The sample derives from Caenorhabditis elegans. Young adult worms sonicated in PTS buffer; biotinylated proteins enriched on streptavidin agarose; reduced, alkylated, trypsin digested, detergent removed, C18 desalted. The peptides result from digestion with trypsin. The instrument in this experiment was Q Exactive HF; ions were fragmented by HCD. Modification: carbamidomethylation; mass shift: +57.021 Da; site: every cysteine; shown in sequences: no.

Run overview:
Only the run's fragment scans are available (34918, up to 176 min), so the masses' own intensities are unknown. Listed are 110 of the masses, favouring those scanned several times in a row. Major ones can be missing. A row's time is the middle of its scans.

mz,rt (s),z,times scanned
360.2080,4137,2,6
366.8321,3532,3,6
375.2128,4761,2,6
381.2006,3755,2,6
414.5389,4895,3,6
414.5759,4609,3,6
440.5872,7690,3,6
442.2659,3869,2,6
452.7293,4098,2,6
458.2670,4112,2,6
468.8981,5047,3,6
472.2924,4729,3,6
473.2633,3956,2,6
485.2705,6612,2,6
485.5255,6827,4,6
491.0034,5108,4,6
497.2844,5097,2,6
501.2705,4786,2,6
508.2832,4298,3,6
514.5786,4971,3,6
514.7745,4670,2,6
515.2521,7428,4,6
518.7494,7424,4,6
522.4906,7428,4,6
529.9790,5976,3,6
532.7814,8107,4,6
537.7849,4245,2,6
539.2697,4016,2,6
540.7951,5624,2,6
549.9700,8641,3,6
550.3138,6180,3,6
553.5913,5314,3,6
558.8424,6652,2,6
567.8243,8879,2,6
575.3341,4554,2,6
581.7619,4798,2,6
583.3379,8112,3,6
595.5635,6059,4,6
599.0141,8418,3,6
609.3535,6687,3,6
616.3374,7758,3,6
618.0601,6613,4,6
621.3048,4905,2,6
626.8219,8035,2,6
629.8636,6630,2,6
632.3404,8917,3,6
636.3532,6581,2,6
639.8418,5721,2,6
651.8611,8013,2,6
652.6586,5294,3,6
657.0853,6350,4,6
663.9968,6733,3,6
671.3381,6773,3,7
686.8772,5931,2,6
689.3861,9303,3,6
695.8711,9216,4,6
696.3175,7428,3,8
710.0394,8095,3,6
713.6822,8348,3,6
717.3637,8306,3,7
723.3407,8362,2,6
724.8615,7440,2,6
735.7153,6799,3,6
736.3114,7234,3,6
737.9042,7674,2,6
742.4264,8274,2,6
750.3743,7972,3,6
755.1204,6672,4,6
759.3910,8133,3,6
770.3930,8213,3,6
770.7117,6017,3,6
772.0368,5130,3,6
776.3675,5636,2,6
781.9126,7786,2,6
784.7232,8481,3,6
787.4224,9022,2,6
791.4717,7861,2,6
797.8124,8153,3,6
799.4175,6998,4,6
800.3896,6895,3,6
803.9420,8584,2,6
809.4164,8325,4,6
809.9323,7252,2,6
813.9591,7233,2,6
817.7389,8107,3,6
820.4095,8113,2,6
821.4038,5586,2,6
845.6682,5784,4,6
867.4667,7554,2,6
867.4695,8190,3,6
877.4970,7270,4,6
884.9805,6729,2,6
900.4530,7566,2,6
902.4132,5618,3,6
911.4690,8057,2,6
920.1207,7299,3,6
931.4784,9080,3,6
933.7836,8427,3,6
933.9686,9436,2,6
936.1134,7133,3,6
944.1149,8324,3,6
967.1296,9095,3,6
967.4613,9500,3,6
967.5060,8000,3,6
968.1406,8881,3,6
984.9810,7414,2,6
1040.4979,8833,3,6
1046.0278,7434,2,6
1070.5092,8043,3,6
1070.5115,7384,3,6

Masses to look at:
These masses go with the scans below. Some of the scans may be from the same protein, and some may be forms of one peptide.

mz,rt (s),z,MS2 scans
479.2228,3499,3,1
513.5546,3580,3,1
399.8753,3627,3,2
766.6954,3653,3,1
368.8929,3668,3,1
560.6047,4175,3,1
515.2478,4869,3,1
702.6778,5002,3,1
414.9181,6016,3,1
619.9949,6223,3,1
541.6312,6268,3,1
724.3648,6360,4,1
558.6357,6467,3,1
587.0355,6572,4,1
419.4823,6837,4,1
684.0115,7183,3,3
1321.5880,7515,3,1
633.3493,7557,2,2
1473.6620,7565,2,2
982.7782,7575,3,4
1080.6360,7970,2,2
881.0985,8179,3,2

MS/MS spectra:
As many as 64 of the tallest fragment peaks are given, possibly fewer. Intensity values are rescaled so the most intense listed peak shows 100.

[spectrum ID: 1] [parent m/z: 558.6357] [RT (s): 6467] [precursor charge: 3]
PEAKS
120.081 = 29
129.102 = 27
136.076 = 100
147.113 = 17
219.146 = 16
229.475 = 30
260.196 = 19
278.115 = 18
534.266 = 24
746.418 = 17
Identified fragments: 129.102 (y1-H2O); 136.076 (imm Y); 147.113 (y1); 260.196 (y2); 278.115 (int(YN)); 534.266 (b4); 746.418 (b6)
Proposed sequence: KYNQIVYNYLDIK
Posterior probability: 0.90
Source protein: Probable arginine--tRNA ligase, cytoplasmic (rars-1, Q19825)

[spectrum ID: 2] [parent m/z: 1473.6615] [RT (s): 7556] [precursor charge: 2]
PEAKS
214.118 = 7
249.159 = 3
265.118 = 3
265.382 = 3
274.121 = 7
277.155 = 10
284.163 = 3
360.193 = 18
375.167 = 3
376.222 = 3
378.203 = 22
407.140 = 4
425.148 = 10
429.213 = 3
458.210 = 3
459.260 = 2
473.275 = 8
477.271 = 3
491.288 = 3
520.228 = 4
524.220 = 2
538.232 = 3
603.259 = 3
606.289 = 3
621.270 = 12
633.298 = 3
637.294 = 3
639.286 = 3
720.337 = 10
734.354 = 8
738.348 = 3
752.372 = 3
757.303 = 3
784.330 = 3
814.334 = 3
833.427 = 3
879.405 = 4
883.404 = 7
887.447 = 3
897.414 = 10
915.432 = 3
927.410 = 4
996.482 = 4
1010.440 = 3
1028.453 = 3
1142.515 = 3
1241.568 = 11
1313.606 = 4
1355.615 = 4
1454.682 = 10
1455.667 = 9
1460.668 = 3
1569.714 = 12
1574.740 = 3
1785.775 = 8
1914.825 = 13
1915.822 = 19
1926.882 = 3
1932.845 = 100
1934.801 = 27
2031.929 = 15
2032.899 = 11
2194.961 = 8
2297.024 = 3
Identified fragments: 214.118 (int(NV)); 249.159 (a2); 265.118 (int(YT)); 274.121 (int(LC)); 277.155 (b2); 360.193 (b3-H2O); 378.203 (b3); 407.140 (int(CTY-H2O)); 425.148 (int(CTY)); 429.213 (int(TNVN)); 458.210 (int(VPCT)); 473.275 (b4-H2O); 491.288 (b4); 520.228 (int(YVPC)); 524.220 (int(CTYV)); 538.232 (int(YTLC)); 633.298 (b5-H2O); 734.354 (b6-H2O); 752.372 (b6); 897.414 (b7-H2O); 915.432 (b7); 996.482 (b8-H2O); 1313.606 (y12); 1460.668 (y13); 1914.825 (y17-H2O); 1915.822 (y17-NH3); 1932.845 (y17); 2031.929 (y18); 2194.961 (y19)
Proposed sequence: LYTLCTYVPCTNFHGLTNVNVDSEE
Posterior probability: 0.90
Source protein: Large ribosomal subunit protein eL31 (rpl-31, Q9U332)

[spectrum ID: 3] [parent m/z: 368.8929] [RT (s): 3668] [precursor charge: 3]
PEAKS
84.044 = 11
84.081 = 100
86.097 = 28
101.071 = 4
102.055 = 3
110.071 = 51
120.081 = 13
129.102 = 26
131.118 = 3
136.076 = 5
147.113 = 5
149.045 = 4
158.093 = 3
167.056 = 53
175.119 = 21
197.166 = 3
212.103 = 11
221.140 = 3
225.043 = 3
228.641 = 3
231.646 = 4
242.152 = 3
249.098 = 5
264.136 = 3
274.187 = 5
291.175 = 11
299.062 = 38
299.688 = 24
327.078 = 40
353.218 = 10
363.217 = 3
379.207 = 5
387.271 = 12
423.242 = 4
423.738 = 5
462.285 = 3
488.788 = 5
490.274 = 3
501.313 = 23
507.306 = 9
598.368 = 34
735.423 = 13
Identified fragments: 84.044 (imm Q-NH3); 84.081 (imm K-NH3); 86.097 (imm L/I); 101.071 (imm Q); 110.071 (imm H); 158.093 (y1-NH3); 175.119 (y1); 212.103 (int(PN)); 242.152 (int(LQ)); 274.187 (y2); 291.175 (y5-NH3 2+); 299.688 (y5 2+); 353.218 (b3-NH3); 363.217 (parent-NH3 3+); 379.207 (int(LQH)); 387.271 (y3); 423.738 (y7-NH3 2+); 488.788 (y8 2+); 490.274 (b4-NH3); 501.313 (y4); 507.306 (b4); 598.368 (y5); 735.423 (y6)
Proposed sequence: KLQHPNIVR
Posterior probability: 0.99
Source protein: Calcium/calmodulin-dependent protein kinase type II (unc-43, O62305)

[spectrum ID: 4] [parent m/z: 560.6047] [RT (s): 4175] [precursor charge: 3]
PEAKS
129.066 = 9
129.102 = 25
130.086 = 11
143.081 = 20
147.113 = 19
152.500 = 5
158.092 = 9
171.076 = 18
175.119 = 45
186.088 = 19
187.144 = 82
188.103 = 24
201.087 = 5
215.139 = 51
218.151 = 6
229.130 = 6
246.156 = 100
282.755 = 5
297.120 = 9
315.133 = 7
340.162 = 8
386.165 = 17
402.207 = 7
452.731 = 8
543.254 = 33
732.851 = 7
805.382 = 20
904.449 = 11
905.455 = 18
Identified fragments: no assignments
Proposed sequence: unassigned

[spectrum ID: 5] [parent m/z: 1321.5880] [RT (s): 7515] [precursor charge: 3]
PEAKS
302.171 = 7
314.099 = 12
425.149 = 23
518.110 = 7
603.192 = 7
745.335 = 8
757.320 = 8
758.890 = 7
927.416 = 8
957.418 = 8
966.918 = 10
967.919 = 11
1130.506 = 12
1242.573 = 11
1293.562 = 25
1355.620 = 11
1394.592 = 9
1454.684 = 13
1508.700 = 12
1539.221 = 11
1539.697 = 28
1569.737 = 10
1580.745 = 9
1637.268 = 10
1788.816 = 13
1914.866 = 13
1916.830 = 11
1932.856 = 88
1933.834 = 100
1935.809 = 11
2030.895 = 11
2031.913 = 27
Relative to scan 2, the neutral mass is about 1016.43 Da heavier. The peaks in common include scan 2's y17 and y18. Moved by the same mass: scan 2's b2 to 1293.562 (b11 here).
Identified fragments: 425.149 (int(CTY)); 603.192 (b5); 745.335 (b13-H2O 2+); 957.418 (b16-H2O 2+); 966.918 (y17 2+); 1130.506 (b10); 1293.562 (b11); 1394.592 (b12); 1637.268 (y28 2+); 1914.866 (y17-H2O); 1932.856 (y17); 2030.895 (b17); 2031.913 (y18)
Proposed sequence: NEDEDSAQKLYTLCTYVPCTNFHGLTNVNVDSEE
Posterior probability: 0.60
Source protein: Large ribosomal subunit protein eL31 (rpl-31, Q9U332), if the peptide is right

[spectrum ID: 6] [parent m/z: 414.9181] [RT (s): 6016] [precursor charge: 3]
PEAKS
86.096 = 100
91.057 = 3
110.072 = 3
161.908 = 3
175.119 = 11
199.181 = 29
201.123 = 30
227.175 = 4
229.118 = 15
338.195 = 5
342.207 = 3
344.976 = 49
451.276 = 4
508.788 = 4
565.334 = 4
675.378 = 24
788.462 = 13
Identified fragments: 86.096 (imm L/I); 175.119 (y1); 199.181 (a2); 201.123 (int(LS)); 227.175 (b2); 229.118 (int(LD)); 338.195 (y6 2+); 451.276 (y8 2+); 508.788 (y9 2+); 565.334 (y10 2+); 675.378 (y6); 788.462 (y7)
Proposed sequence: LLDLLSEGVKR
Posterior probability: 0.99
Source protein: Probable arginine--tRNA ligase, cytoplasmic (rars-1, Q19825)

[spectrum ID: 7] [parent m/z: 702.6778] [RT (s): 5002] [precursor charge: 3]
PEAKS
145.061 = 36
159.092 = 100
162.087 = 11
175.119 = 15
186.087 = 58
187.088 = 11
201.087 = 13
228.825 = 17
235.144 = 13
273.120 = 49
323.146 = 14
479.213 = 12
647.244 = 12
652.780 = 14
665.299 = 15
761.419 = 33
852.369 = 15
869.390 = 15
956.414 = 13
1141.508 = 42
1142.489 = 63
Identified fragments: no assignments
Proposed sequence: not identified

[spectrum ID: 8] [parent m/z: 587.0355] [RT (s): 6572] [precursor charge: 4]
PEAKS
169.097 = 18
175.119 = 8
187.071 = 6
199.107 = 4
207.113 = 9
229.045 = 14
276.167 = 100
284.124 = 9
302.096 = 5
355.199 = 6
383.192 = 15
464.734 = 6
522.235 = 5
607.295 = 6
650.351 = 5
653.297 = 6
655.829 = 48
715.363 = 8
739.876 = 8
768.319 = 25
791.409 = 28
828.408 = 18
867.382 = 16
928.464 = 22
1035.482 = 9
Identified fragments: 169.097 (int(PA)); 175.119 (y1); 187.071 (int(GE)); 276.167 (b2); 284.124 (int(PGE)); 383.192 (int(DVPA)); 464.734 (y8 2+); 522.235 (y4); 607.295 (y11 2+); 653.297 (b5); 655.829 (y12 2+); 739.876 (y14 2+); 768.319 (b6); 791.409 (y7); 867.382 (b7); 928.464 (y8); 1035.482 (b9)
Proposed sequence: FKFDDDVPAPGEVHGLVMDTR
Posterior probability: 0.99
Source protein: Major facilitator superfamily associated domain-containing protein (mfsd-6, Q95Y88)

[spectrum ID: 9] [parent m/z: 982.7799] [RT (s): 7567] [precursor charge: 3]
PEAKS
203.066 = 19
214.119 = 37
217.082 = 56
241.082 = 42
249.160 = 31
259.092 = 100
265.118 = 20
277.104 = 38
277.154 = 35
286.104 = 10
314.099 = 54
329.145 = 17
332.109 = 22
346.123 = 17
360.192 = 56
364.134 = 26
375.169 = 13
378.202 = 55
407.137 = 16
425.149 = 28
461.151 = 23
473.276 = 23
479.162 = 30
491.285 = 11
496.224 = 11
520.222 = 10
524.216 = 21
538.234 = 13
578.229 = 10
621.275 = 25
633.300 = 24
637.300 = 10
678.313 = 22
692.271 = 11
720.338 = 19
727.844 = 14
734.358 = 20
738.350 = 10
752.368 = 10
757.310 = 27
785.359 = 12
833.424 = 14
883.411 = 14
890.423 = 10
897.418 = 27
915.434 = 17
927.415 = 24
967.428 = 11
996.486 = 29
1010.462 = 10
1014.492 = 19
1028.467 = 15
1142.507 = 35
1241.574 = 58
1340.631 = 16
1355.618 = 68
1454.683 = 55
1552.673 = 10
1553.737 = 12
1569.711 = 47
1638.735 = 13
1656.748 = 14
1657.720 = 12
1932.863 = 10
Same neutral mass as scan 2, at another charge and at about the same time. The peaks in common include that scan's b2, b3, b4, b6, b7 and y17.
Identified fragments: 249.160 (a2); 259.092 (y2-H2O); 277.104 (y2); 277.154 (b2); 314.099 (int(DSE-H2O)); 329.145 (int(NVD)); 332.109 (int(DSE)); 346.123 (y3-H2O); 360.192 (b3-H2O); 364.134 (y3); 375.169 (int(TLC)); 378.202 (b3); 407.137 (int(CTY-H2O)); 425.149 (int(CTY)); 461.151 (y4-H2O); 473.276 (b4-H2O); 479.162 (y4); 491.285 (b4); 520.222 (int(YVPC)); 524.216 (int(CTYV)); 538.234 (int(YTLC)); 578.229 (y5); 633.300 (b5-H2O); 692.271 (y6); 734.358 (b6-H2O); 752.368 (b6); 757.310 (int(PCTNFH)); 897.418 (b7-H2O); 915.434 (b7); 996.486 (b8-H2O); 1014.492 (b8); 1657.720 (y15-H2O); 1932.863 (y17)
Proposed sequence: LYTLCTYVPCTNFHGLTNVNVDSEE
Posterior probability: 0.90
Source protein: Large ribosomal subunit protein eL31 (rpl-31, Q9U332)

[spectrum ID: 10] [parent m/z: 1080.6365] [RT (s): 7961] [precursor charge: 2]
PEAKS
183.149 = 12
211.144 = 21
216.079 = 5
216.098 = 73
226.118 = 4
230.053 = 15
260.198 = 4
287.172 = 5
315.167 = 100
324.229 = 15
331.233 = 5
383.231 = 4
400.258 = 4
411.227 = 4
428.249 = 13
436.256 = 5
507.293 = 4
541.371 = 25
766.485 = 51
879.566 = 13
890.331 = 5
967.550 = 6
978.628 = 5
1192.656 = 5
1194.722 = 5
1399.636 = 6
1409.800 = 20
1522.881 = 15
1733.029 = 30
Identified fragments: 183.149 (int(LP-CO)); 211.144 (int(LP)); 216.098 (b2); 226.118 (int(PQ)); 260.198 (y2); 287.172 (a3); 315.167 (b3); 324.229 (int(LPI)); 331.233 (y3); 400.258 (a4); 411.227 (b4-NH3); 428.249 (b4); 436.256 (int(LPQP)); 507.293 (b5-H2O); 541.371 (y5); 766.485 (y7); 879.566 (y8); 978.628 (y9); 1194.722 (y11); 1409.800 (y13); 1522.881 (y14); 1733.029 (y16)
Proposed sequence: TNVLPIITNSEVLPQPIAIK
Posterior probability: 0.99
Source protein: G domain-containing protein (C18B2.5, H2KYV3)

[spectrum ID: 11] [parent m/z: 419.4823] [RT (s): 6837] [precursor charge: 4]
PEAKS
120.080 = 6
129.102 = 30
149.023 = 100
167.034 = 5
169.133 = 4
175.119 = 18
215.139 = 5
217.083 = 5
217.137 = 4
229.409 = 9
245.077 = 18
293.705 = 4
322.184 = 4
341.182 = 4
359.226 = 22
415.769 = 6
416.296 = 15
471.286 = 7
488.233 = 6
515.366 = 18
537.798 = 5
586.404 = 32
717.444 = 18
Identified fragments: 175.119 (y1); 217.083 (int(DE-CO)); 245.077 (int(DE)); 293.705 (y5 2+); 341.182 (b3-H2O); 359.226 (y6 2+); 415.769 (y7 2+); 416.296 (y3); 471.286 (y8-H2O 2+); 488.233 (b4); 515.366 (y4); 537.798 (y9 2+); 586.404 (y5); 717.444 (y6)
Proposed sequence: TKEELDELMAVIKR
Posterior probability: 0.99
Source protein: Syntaxin-1A homolog (unc-64, O16000)

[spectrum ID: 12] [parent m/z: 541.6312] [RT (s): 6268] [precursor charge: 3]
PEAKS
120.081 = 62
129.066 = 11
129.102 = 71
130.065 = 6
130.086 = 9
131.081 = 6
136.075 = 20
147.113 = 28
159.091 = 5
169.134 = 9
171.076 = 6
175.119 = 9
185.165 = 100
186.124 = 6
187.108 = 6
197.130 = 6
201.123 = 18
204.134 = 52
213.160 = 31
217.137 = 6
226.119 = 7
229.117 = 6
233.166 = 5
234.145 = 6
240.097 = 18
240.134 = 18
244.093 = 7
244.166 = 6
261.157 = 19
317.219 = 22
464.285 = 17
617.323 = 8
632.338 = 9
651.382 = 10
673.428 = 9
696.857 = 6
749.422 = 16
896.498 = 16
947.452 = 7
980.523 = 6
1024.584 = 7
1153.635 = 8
Identified fragments: 120.081 (imm F); 129.102 (y1-H2O); 130.086 (y1-NH3); 147.113 (y1); 185.165 (a2); 186.124 (y2-H2O); 187.108 (y2-NH3); 201.123 (int(VE-CO)); 204.134 (y2); 213.160 (b2); 229.117 (int(VE)); 317.219 (y3); 464.285 (y4); 632.338 (y11-H2O 2+); 696.857 (y12-H2O 2+); 749.422 (y7); 1024.584 (y9); 1153.635 (y10)
Proposed sequence: IVEQEKFDAVFLGK
Posterior probability: 0.99
Source protein: Electron transfer flavoprotein subunit beta (etfb-1, Q9TXI4)

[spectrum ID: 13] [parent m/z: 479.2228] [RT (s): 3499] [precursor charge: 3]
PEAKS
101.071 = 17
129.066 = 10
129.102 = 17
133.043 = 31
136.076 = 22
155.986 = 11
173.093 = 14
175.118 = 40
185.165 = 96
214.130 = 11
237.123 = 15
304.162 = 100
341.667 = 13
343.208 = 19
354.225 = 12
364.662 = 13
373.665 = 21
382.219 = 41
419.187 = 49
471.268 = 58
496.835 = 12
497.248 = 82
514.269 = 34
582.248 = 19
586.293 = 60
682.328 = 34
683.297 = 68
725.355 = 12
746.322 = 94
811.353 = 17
Identified fragments: 101.071 (imm Q); 129.066 (int(GA)); 136.076 (imm Y); 173.093 (int(AT)); 175.118 (y1); 214.130 (b2); 304.162 (y2); 341.667 (b7 2+); 354.225 (a4); 382.219 (b4); 419.187 (y3); 497.248 (b5); 582.248 (y4); 682.328 (b7); 683.297 (y5); 811.353 (y7)
Proposed sequence: RGPADQGATYDER
Posterior probability: 0.99
Source protein: Large ribosomal subunit protein uL2 C-terminal domain-containing protein (mrpl-2, O45110)

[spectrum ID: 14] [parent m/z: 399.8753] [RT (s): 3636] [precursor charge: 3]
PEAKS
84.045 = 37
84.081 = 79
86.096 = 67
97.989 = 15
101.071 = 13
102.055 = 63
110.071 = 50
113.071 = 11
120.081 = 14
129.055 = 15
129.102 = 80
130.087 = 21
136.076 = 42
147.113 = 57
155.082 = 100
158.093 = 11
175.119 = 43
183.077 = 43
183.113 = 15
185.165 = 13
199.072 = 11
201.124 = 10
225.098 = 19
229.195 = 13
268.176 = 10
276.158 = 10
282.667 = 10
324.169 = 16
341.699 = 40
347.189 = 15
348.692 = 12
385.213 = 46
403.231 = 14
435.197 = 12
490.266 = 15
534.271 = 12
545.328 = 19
Identified fragments: 84.045 (imm E-H2O); 84.081 (imm K-NH3); 102.055 (a1); 110.071 (imm H); 129.102 (y1-H2O); 130.087 (y1-NH3); 147.113 (y1); 183.077 (b2-H2O); 276.158 (y2); 324.169 (int(VSH)); 341.699 (y6 2+); 347.189 (y3); 385.213 (y7 2+); 490.266 (y9-H2O 2+); 545.328 (y5)
Proposed sequence: EAEVSHVVAEK
Posterior probability: 0.99
Source protein: Major facilitator superfamily associated domain-containing protein (mfsd-6, Q95Y88)

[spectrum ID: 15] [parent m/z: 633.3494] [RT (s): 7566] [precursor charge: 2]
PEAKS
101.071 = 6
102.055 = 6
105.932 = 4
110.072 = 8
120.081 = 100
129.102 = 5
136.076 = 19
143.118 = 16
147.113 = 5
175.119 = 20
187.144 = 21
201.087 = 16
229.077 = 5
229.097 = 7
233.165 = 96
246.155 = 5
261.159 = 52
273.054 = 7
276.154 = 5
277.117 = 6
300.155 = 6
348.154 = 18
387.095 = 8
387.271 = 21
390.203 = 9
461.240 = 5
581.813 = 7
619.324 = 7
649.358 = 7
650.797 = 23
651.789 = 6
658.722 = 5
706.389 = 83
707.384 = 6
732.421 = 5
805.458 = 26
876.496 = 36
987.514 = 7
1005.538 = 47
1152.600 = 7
Identified fragments: 102.055 (imm E); 120.081 (imm F); 175.119 (y1); 201.087 (int(EA)); 233.165 (a2); 261.159 (b2); 277.117 (int(FE)); 300.155 (int(EAV)); 348.154 (int(FEA)); 387.271 (y3); 390.203 (b3); 461.240 (b4); 706.389 (y6); 805.458 (y7); 876.496 (y8); 1005.538 (y9); 1152.600 (y10)
Proposed sequence: LFEAVGFDVLR
Posterior probability: 0.99
Source protein: Probable arginine--tRNA ligase, cytoplasmic (rars-1, Q19825)

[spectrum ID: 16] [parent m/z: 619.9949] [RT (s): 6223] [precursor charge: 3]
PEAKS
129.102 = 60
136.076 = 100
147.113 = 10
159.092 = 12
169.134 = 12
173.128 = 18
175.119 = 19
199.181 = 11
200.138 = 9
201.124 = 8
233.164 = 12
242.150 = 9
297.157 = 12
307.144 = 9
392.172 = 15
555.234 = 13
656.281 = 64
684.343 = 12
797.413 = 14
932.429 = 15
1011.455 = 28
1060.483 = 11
Identified fragments: 136.076 (imm Y); 175.119 (y1); 233.164 (a2); 242.150 (int(IQ)); 297.157 (int(PQA)); 392.172 (y3); 555.234 (y4); 656.281 (y5); 932.429 (y7); 1060.483 (y8)
Proposed sequence: IFKPQAIQYITYGCR
Posterior probability: 0.90
Source protein: Secreted protein (CELE_R105.1, Q21897)

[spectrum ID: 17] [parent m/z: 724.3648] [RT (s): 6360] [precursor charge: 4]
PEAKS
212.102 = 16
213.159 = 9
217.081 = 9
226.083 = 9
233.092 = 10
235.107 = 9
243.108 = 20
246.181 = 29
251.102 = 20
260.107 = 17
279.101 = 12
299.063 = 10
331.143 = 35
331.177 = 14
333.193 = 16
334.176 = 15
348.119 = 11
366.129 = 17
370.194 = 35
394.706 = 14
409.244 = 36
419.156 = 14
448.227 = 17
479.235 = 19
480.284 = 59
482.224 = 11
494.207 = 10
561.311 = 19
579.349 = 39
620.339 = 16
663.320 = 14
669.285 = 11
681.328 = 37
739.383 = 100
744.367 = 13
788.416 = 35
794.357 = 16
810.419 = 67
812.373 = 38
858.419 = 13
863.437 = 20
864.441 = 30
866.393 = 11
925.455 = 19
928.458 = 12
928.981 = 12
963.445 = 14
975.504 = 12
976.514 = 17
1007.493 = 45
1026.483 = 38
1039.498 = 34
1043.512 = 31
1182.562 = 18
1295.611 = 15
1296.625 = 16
Identified fragments: 212.102 (int(NP)); 226.083 (b2-NH3); 235.107 (int(AY)); 243.108 (b2); 246.181 (y2); 260.107 (int(CV)); 331.143 (int(ACV)); 334.176 (int(VAY)); 370.194 (y6 2+); 409.244 (y3); 448.227 (int(PNVH)); 479.235 (b4); 480.284 (y4); 494.207 (int(CVAY)); 561.311 (int(PNVHI)); 579.349 (y5); 663.320 (b6-H2O); 681.328 (b6); 739.383 (y6); 794.357 (b7-H2O); 810.419 (y7); 812.373 (b7); 925.455 (b8); 1007.493 (b18 2+); 1039.498 (b9)
Proposed sequence: NQVHTTMLNPNVHIIGEDAACVAYVK
Posterior probability: 0.99
Source protein: Calcium/calmodulin-dependent protein kinase type II (unc-43, O62305)

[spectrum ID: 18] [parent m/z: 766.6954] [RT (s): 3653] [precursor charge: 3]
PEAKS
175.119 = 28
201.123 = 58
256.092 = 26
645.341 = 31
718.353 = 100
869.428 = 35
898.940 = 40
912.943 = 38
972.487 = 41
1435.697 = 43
Identified fragments: 175.119 (y1); 201.123 (b2); 645.341 (y6); 718.353 (y15 2+); 869.428 (y18 2+); 912.943 (y19 2+); 972.487 (y10); 1435.697 (y15)
Proposed sequence: LSSGESSSQPSAHAGAAQGGQIDR
Posterior probability: 0.90
Source protein: UBX domain-containing protein 6 (ubxn-6, Q8WTJ4)

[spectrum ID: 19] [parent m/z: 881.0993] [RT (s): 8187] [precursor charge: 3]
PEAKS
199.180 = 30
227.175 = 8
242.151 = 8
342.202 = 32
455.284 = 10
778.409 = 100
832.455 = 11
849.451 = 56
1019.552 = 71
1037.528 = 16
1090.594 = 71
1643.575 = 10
Identified fragments: 199.180 (a2); 227.175 (b2); 242.151 (int(AGI)); 342.202 (b3); 455.284 (b4); 778.409 (y6); 849.451 (y7); 1019.552 (y9); 1090.594 (y10)
Proposed sequence: IIDLSSFDSEEDTVAGIAPEYITR
Posterior probability: 0.90
Source protein: Major facilitator superfamily associated domain-containing protein (mfsd-6, Q95Y88)

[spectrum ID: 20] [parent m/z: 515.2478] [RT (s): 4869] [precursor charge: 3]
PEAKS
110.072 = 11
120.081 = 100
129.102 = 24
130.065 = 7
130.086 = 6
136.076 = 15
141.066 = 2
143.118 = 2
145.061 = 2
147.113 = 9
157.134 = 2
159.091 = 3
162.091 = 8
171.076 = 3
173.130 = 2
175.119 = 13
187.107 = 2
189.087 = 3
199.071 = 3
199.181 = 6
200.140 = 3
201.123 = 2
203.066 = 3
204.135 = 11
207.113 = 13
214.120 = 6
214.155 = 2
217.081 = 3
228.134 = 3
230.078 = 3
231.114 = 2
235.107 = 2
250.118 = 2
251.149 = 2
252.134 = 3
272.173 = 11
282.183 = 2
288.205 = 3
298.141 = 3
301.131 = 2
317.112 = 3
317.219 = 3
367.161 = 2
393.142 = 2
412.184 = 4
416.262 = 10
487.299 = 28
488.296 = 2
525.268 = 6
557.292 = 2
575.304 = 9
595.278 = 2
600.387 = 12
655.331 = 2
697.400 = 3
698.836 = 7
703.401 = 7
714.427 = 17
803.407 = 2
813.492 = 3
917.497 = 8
Identified fragments: 120.081 (imm F); 129.102 (y1-H2O); 130.086 (y1-NH3); 136.076 (imm Y); 147.113 (y1); 187.107 (y2-NH3); 203.066 (int(SD)); 204.135 (y2); 207.113 (a2); 230.078 (int(DN)); 235.107 (b2); 317.112 (int(SDN)); 317.219 (y3); 393.142 (int(DNY)); 557.292 (y5-H2O); 575.304 (y5); 698.836 (y12 2+); 703.401 (y6); 917.497 (y8)
Proposed sequence: FSDNYDVKEELGK
Posterior probability: 0.99
Source protein: Calcium/calmodulin-dependent protein kinase type II (unc-43, O62305)

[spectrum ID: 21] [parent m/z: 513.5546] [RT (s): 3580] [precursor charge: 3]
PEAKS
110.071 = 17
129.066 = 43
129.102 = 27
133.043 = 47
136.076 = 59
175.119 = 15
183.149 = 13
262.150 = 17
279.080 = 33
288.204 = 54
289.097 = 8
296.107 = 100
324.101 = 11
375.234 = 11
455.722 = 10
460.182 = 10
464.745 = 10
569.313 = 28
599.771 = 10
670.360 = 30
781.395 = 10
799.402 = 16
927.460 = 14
Identified fragments: 110.071 (imm H); 133.043 (a1); 136.076 (imm Y); 175.119 (y1); 262.150 (y2); 289.097 (int(QC)); 296.107 (a2); 324.101 (b2); 375.234 (y3); 455.722 (y8-NH3 2+); 569.313 (y5); 599.771 (y10-NH3 2+); 670.360 (y6); 781.395 (y7-H2O); 799.402 (y7); 927.460 (y8)
Proposed sequence: CYQCQETGHISR
Posterior probability: 0.99
Source protein: CCHC-type domain-containing protein (CELE_K08D12.3, Q966I7)

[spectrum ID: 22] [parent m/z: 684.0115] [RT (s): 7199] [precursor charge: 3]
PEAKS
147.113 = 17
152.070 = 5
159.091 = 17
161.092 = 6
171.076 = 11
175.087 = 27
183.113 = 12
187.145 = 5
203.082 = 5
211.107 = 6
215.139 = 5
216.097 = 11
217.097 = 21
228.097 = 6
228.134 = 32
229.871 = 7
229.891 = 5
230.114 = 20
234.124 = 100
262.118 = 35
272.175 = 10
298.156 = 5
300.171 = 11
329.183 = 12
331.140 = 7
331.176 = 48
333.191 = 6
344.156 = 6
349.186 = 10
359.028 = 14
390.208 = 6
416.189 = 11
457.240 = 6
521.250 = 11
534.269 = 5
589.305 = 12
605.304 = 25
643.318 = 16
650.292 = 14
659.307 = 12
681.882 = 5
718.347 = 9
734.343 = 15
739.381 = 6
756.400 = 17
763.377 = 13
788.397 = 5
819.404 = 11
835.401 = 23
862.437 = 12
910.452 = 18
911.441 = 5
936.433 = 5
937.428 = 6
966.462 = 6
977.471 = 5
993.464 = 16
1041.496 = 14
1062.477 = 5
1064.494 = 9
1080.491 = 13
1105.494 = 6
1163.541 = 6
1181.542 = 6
Identified fragments: no assignments
Proposed sequence: no confident match

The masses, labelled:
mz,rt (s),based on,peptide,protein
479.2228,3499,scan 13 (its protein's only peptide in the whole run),RGPADQGATYDER,mrpl-2 (rests on one peptide)
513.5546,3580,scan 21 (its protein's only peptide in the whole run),CYQCQETGHISR,CCHC-type domain-containing protein (Q966I7) (rests on one peptide)
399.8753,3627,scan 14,EAEVSHVVAEK,mfsd-6
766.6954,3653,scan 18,LSSGESSSQPSAHAGAAQGGQIDR,ubxn-6
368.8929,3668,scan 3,KLQHPNIVR,unc-43
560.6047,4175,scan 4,unassigned,-
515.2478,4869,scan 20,FSDNYDVKEELGK,unc-43
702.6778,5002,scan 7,unassigned,-
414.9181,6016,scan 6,LLDLLSEGVKR,rars-1
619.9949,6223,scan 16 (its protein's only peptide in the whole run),IFKPQAIQYITYGCR,Secreted protein (Q21897) (rests on one peptide)
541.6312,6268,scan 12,IVEQEKFDAVFLGK,etfb-1
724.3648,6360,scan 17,NQVHTTMLNPNVHIIGEDAACVAYVK,unc-43
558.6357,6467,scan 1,KYNQIVYNYLDIK,rars-1
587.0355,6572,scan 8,FKFDDDVPAPGEVHGLVMDTR,mfsd-6
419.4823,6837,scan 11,TKEELDELMAVIKR,unc-64
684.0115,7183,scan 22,unassigned,-
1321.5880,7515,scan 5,NEDEDSAQKLYTLCTYVPCTNFHGLTNVNVDSEE (uncertain),"rpl-31, if the peptide is right"
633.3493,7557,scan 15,LFEAVGFDVLR,rars-1
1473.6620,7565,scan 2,LYTLCTYVPCTNFHGLTNVNVDSEE,rpl-31
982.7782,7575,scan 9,LYTLCTYVPCTNFHGLTNVNVDSEE,rpl-31
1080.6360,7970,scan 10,TNVLPIITNSEVLPQPIAIK,C18B2.5
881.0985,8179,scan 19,IIDLSSFDSEEDTVAGIAPEYITR,mfsd-6

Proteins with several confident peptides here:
- Scans 1, 6 and 15: 3 peptides of Probable arginine--tRNA ligase, cytoplasmic (rars-1, Q19825). These scans cover residues 276-286, 369-381 and 516-526 of its 713 residues.
- Scans 3, 17 and 20: 3 peptides of Calcium/calmodulin-dependent protein kinase type II (unc-43, O62305). These scans cover residues 8-20, 65-73 and 646-671 of its 720 residues.
- Scans 8, 14 and 19: 3 peptides of Major facilitator superfamily associated domain-containing protein (mfsd-6, Q95Y88). These scans cover residues 168-191 and 324-355 of its 630 residues.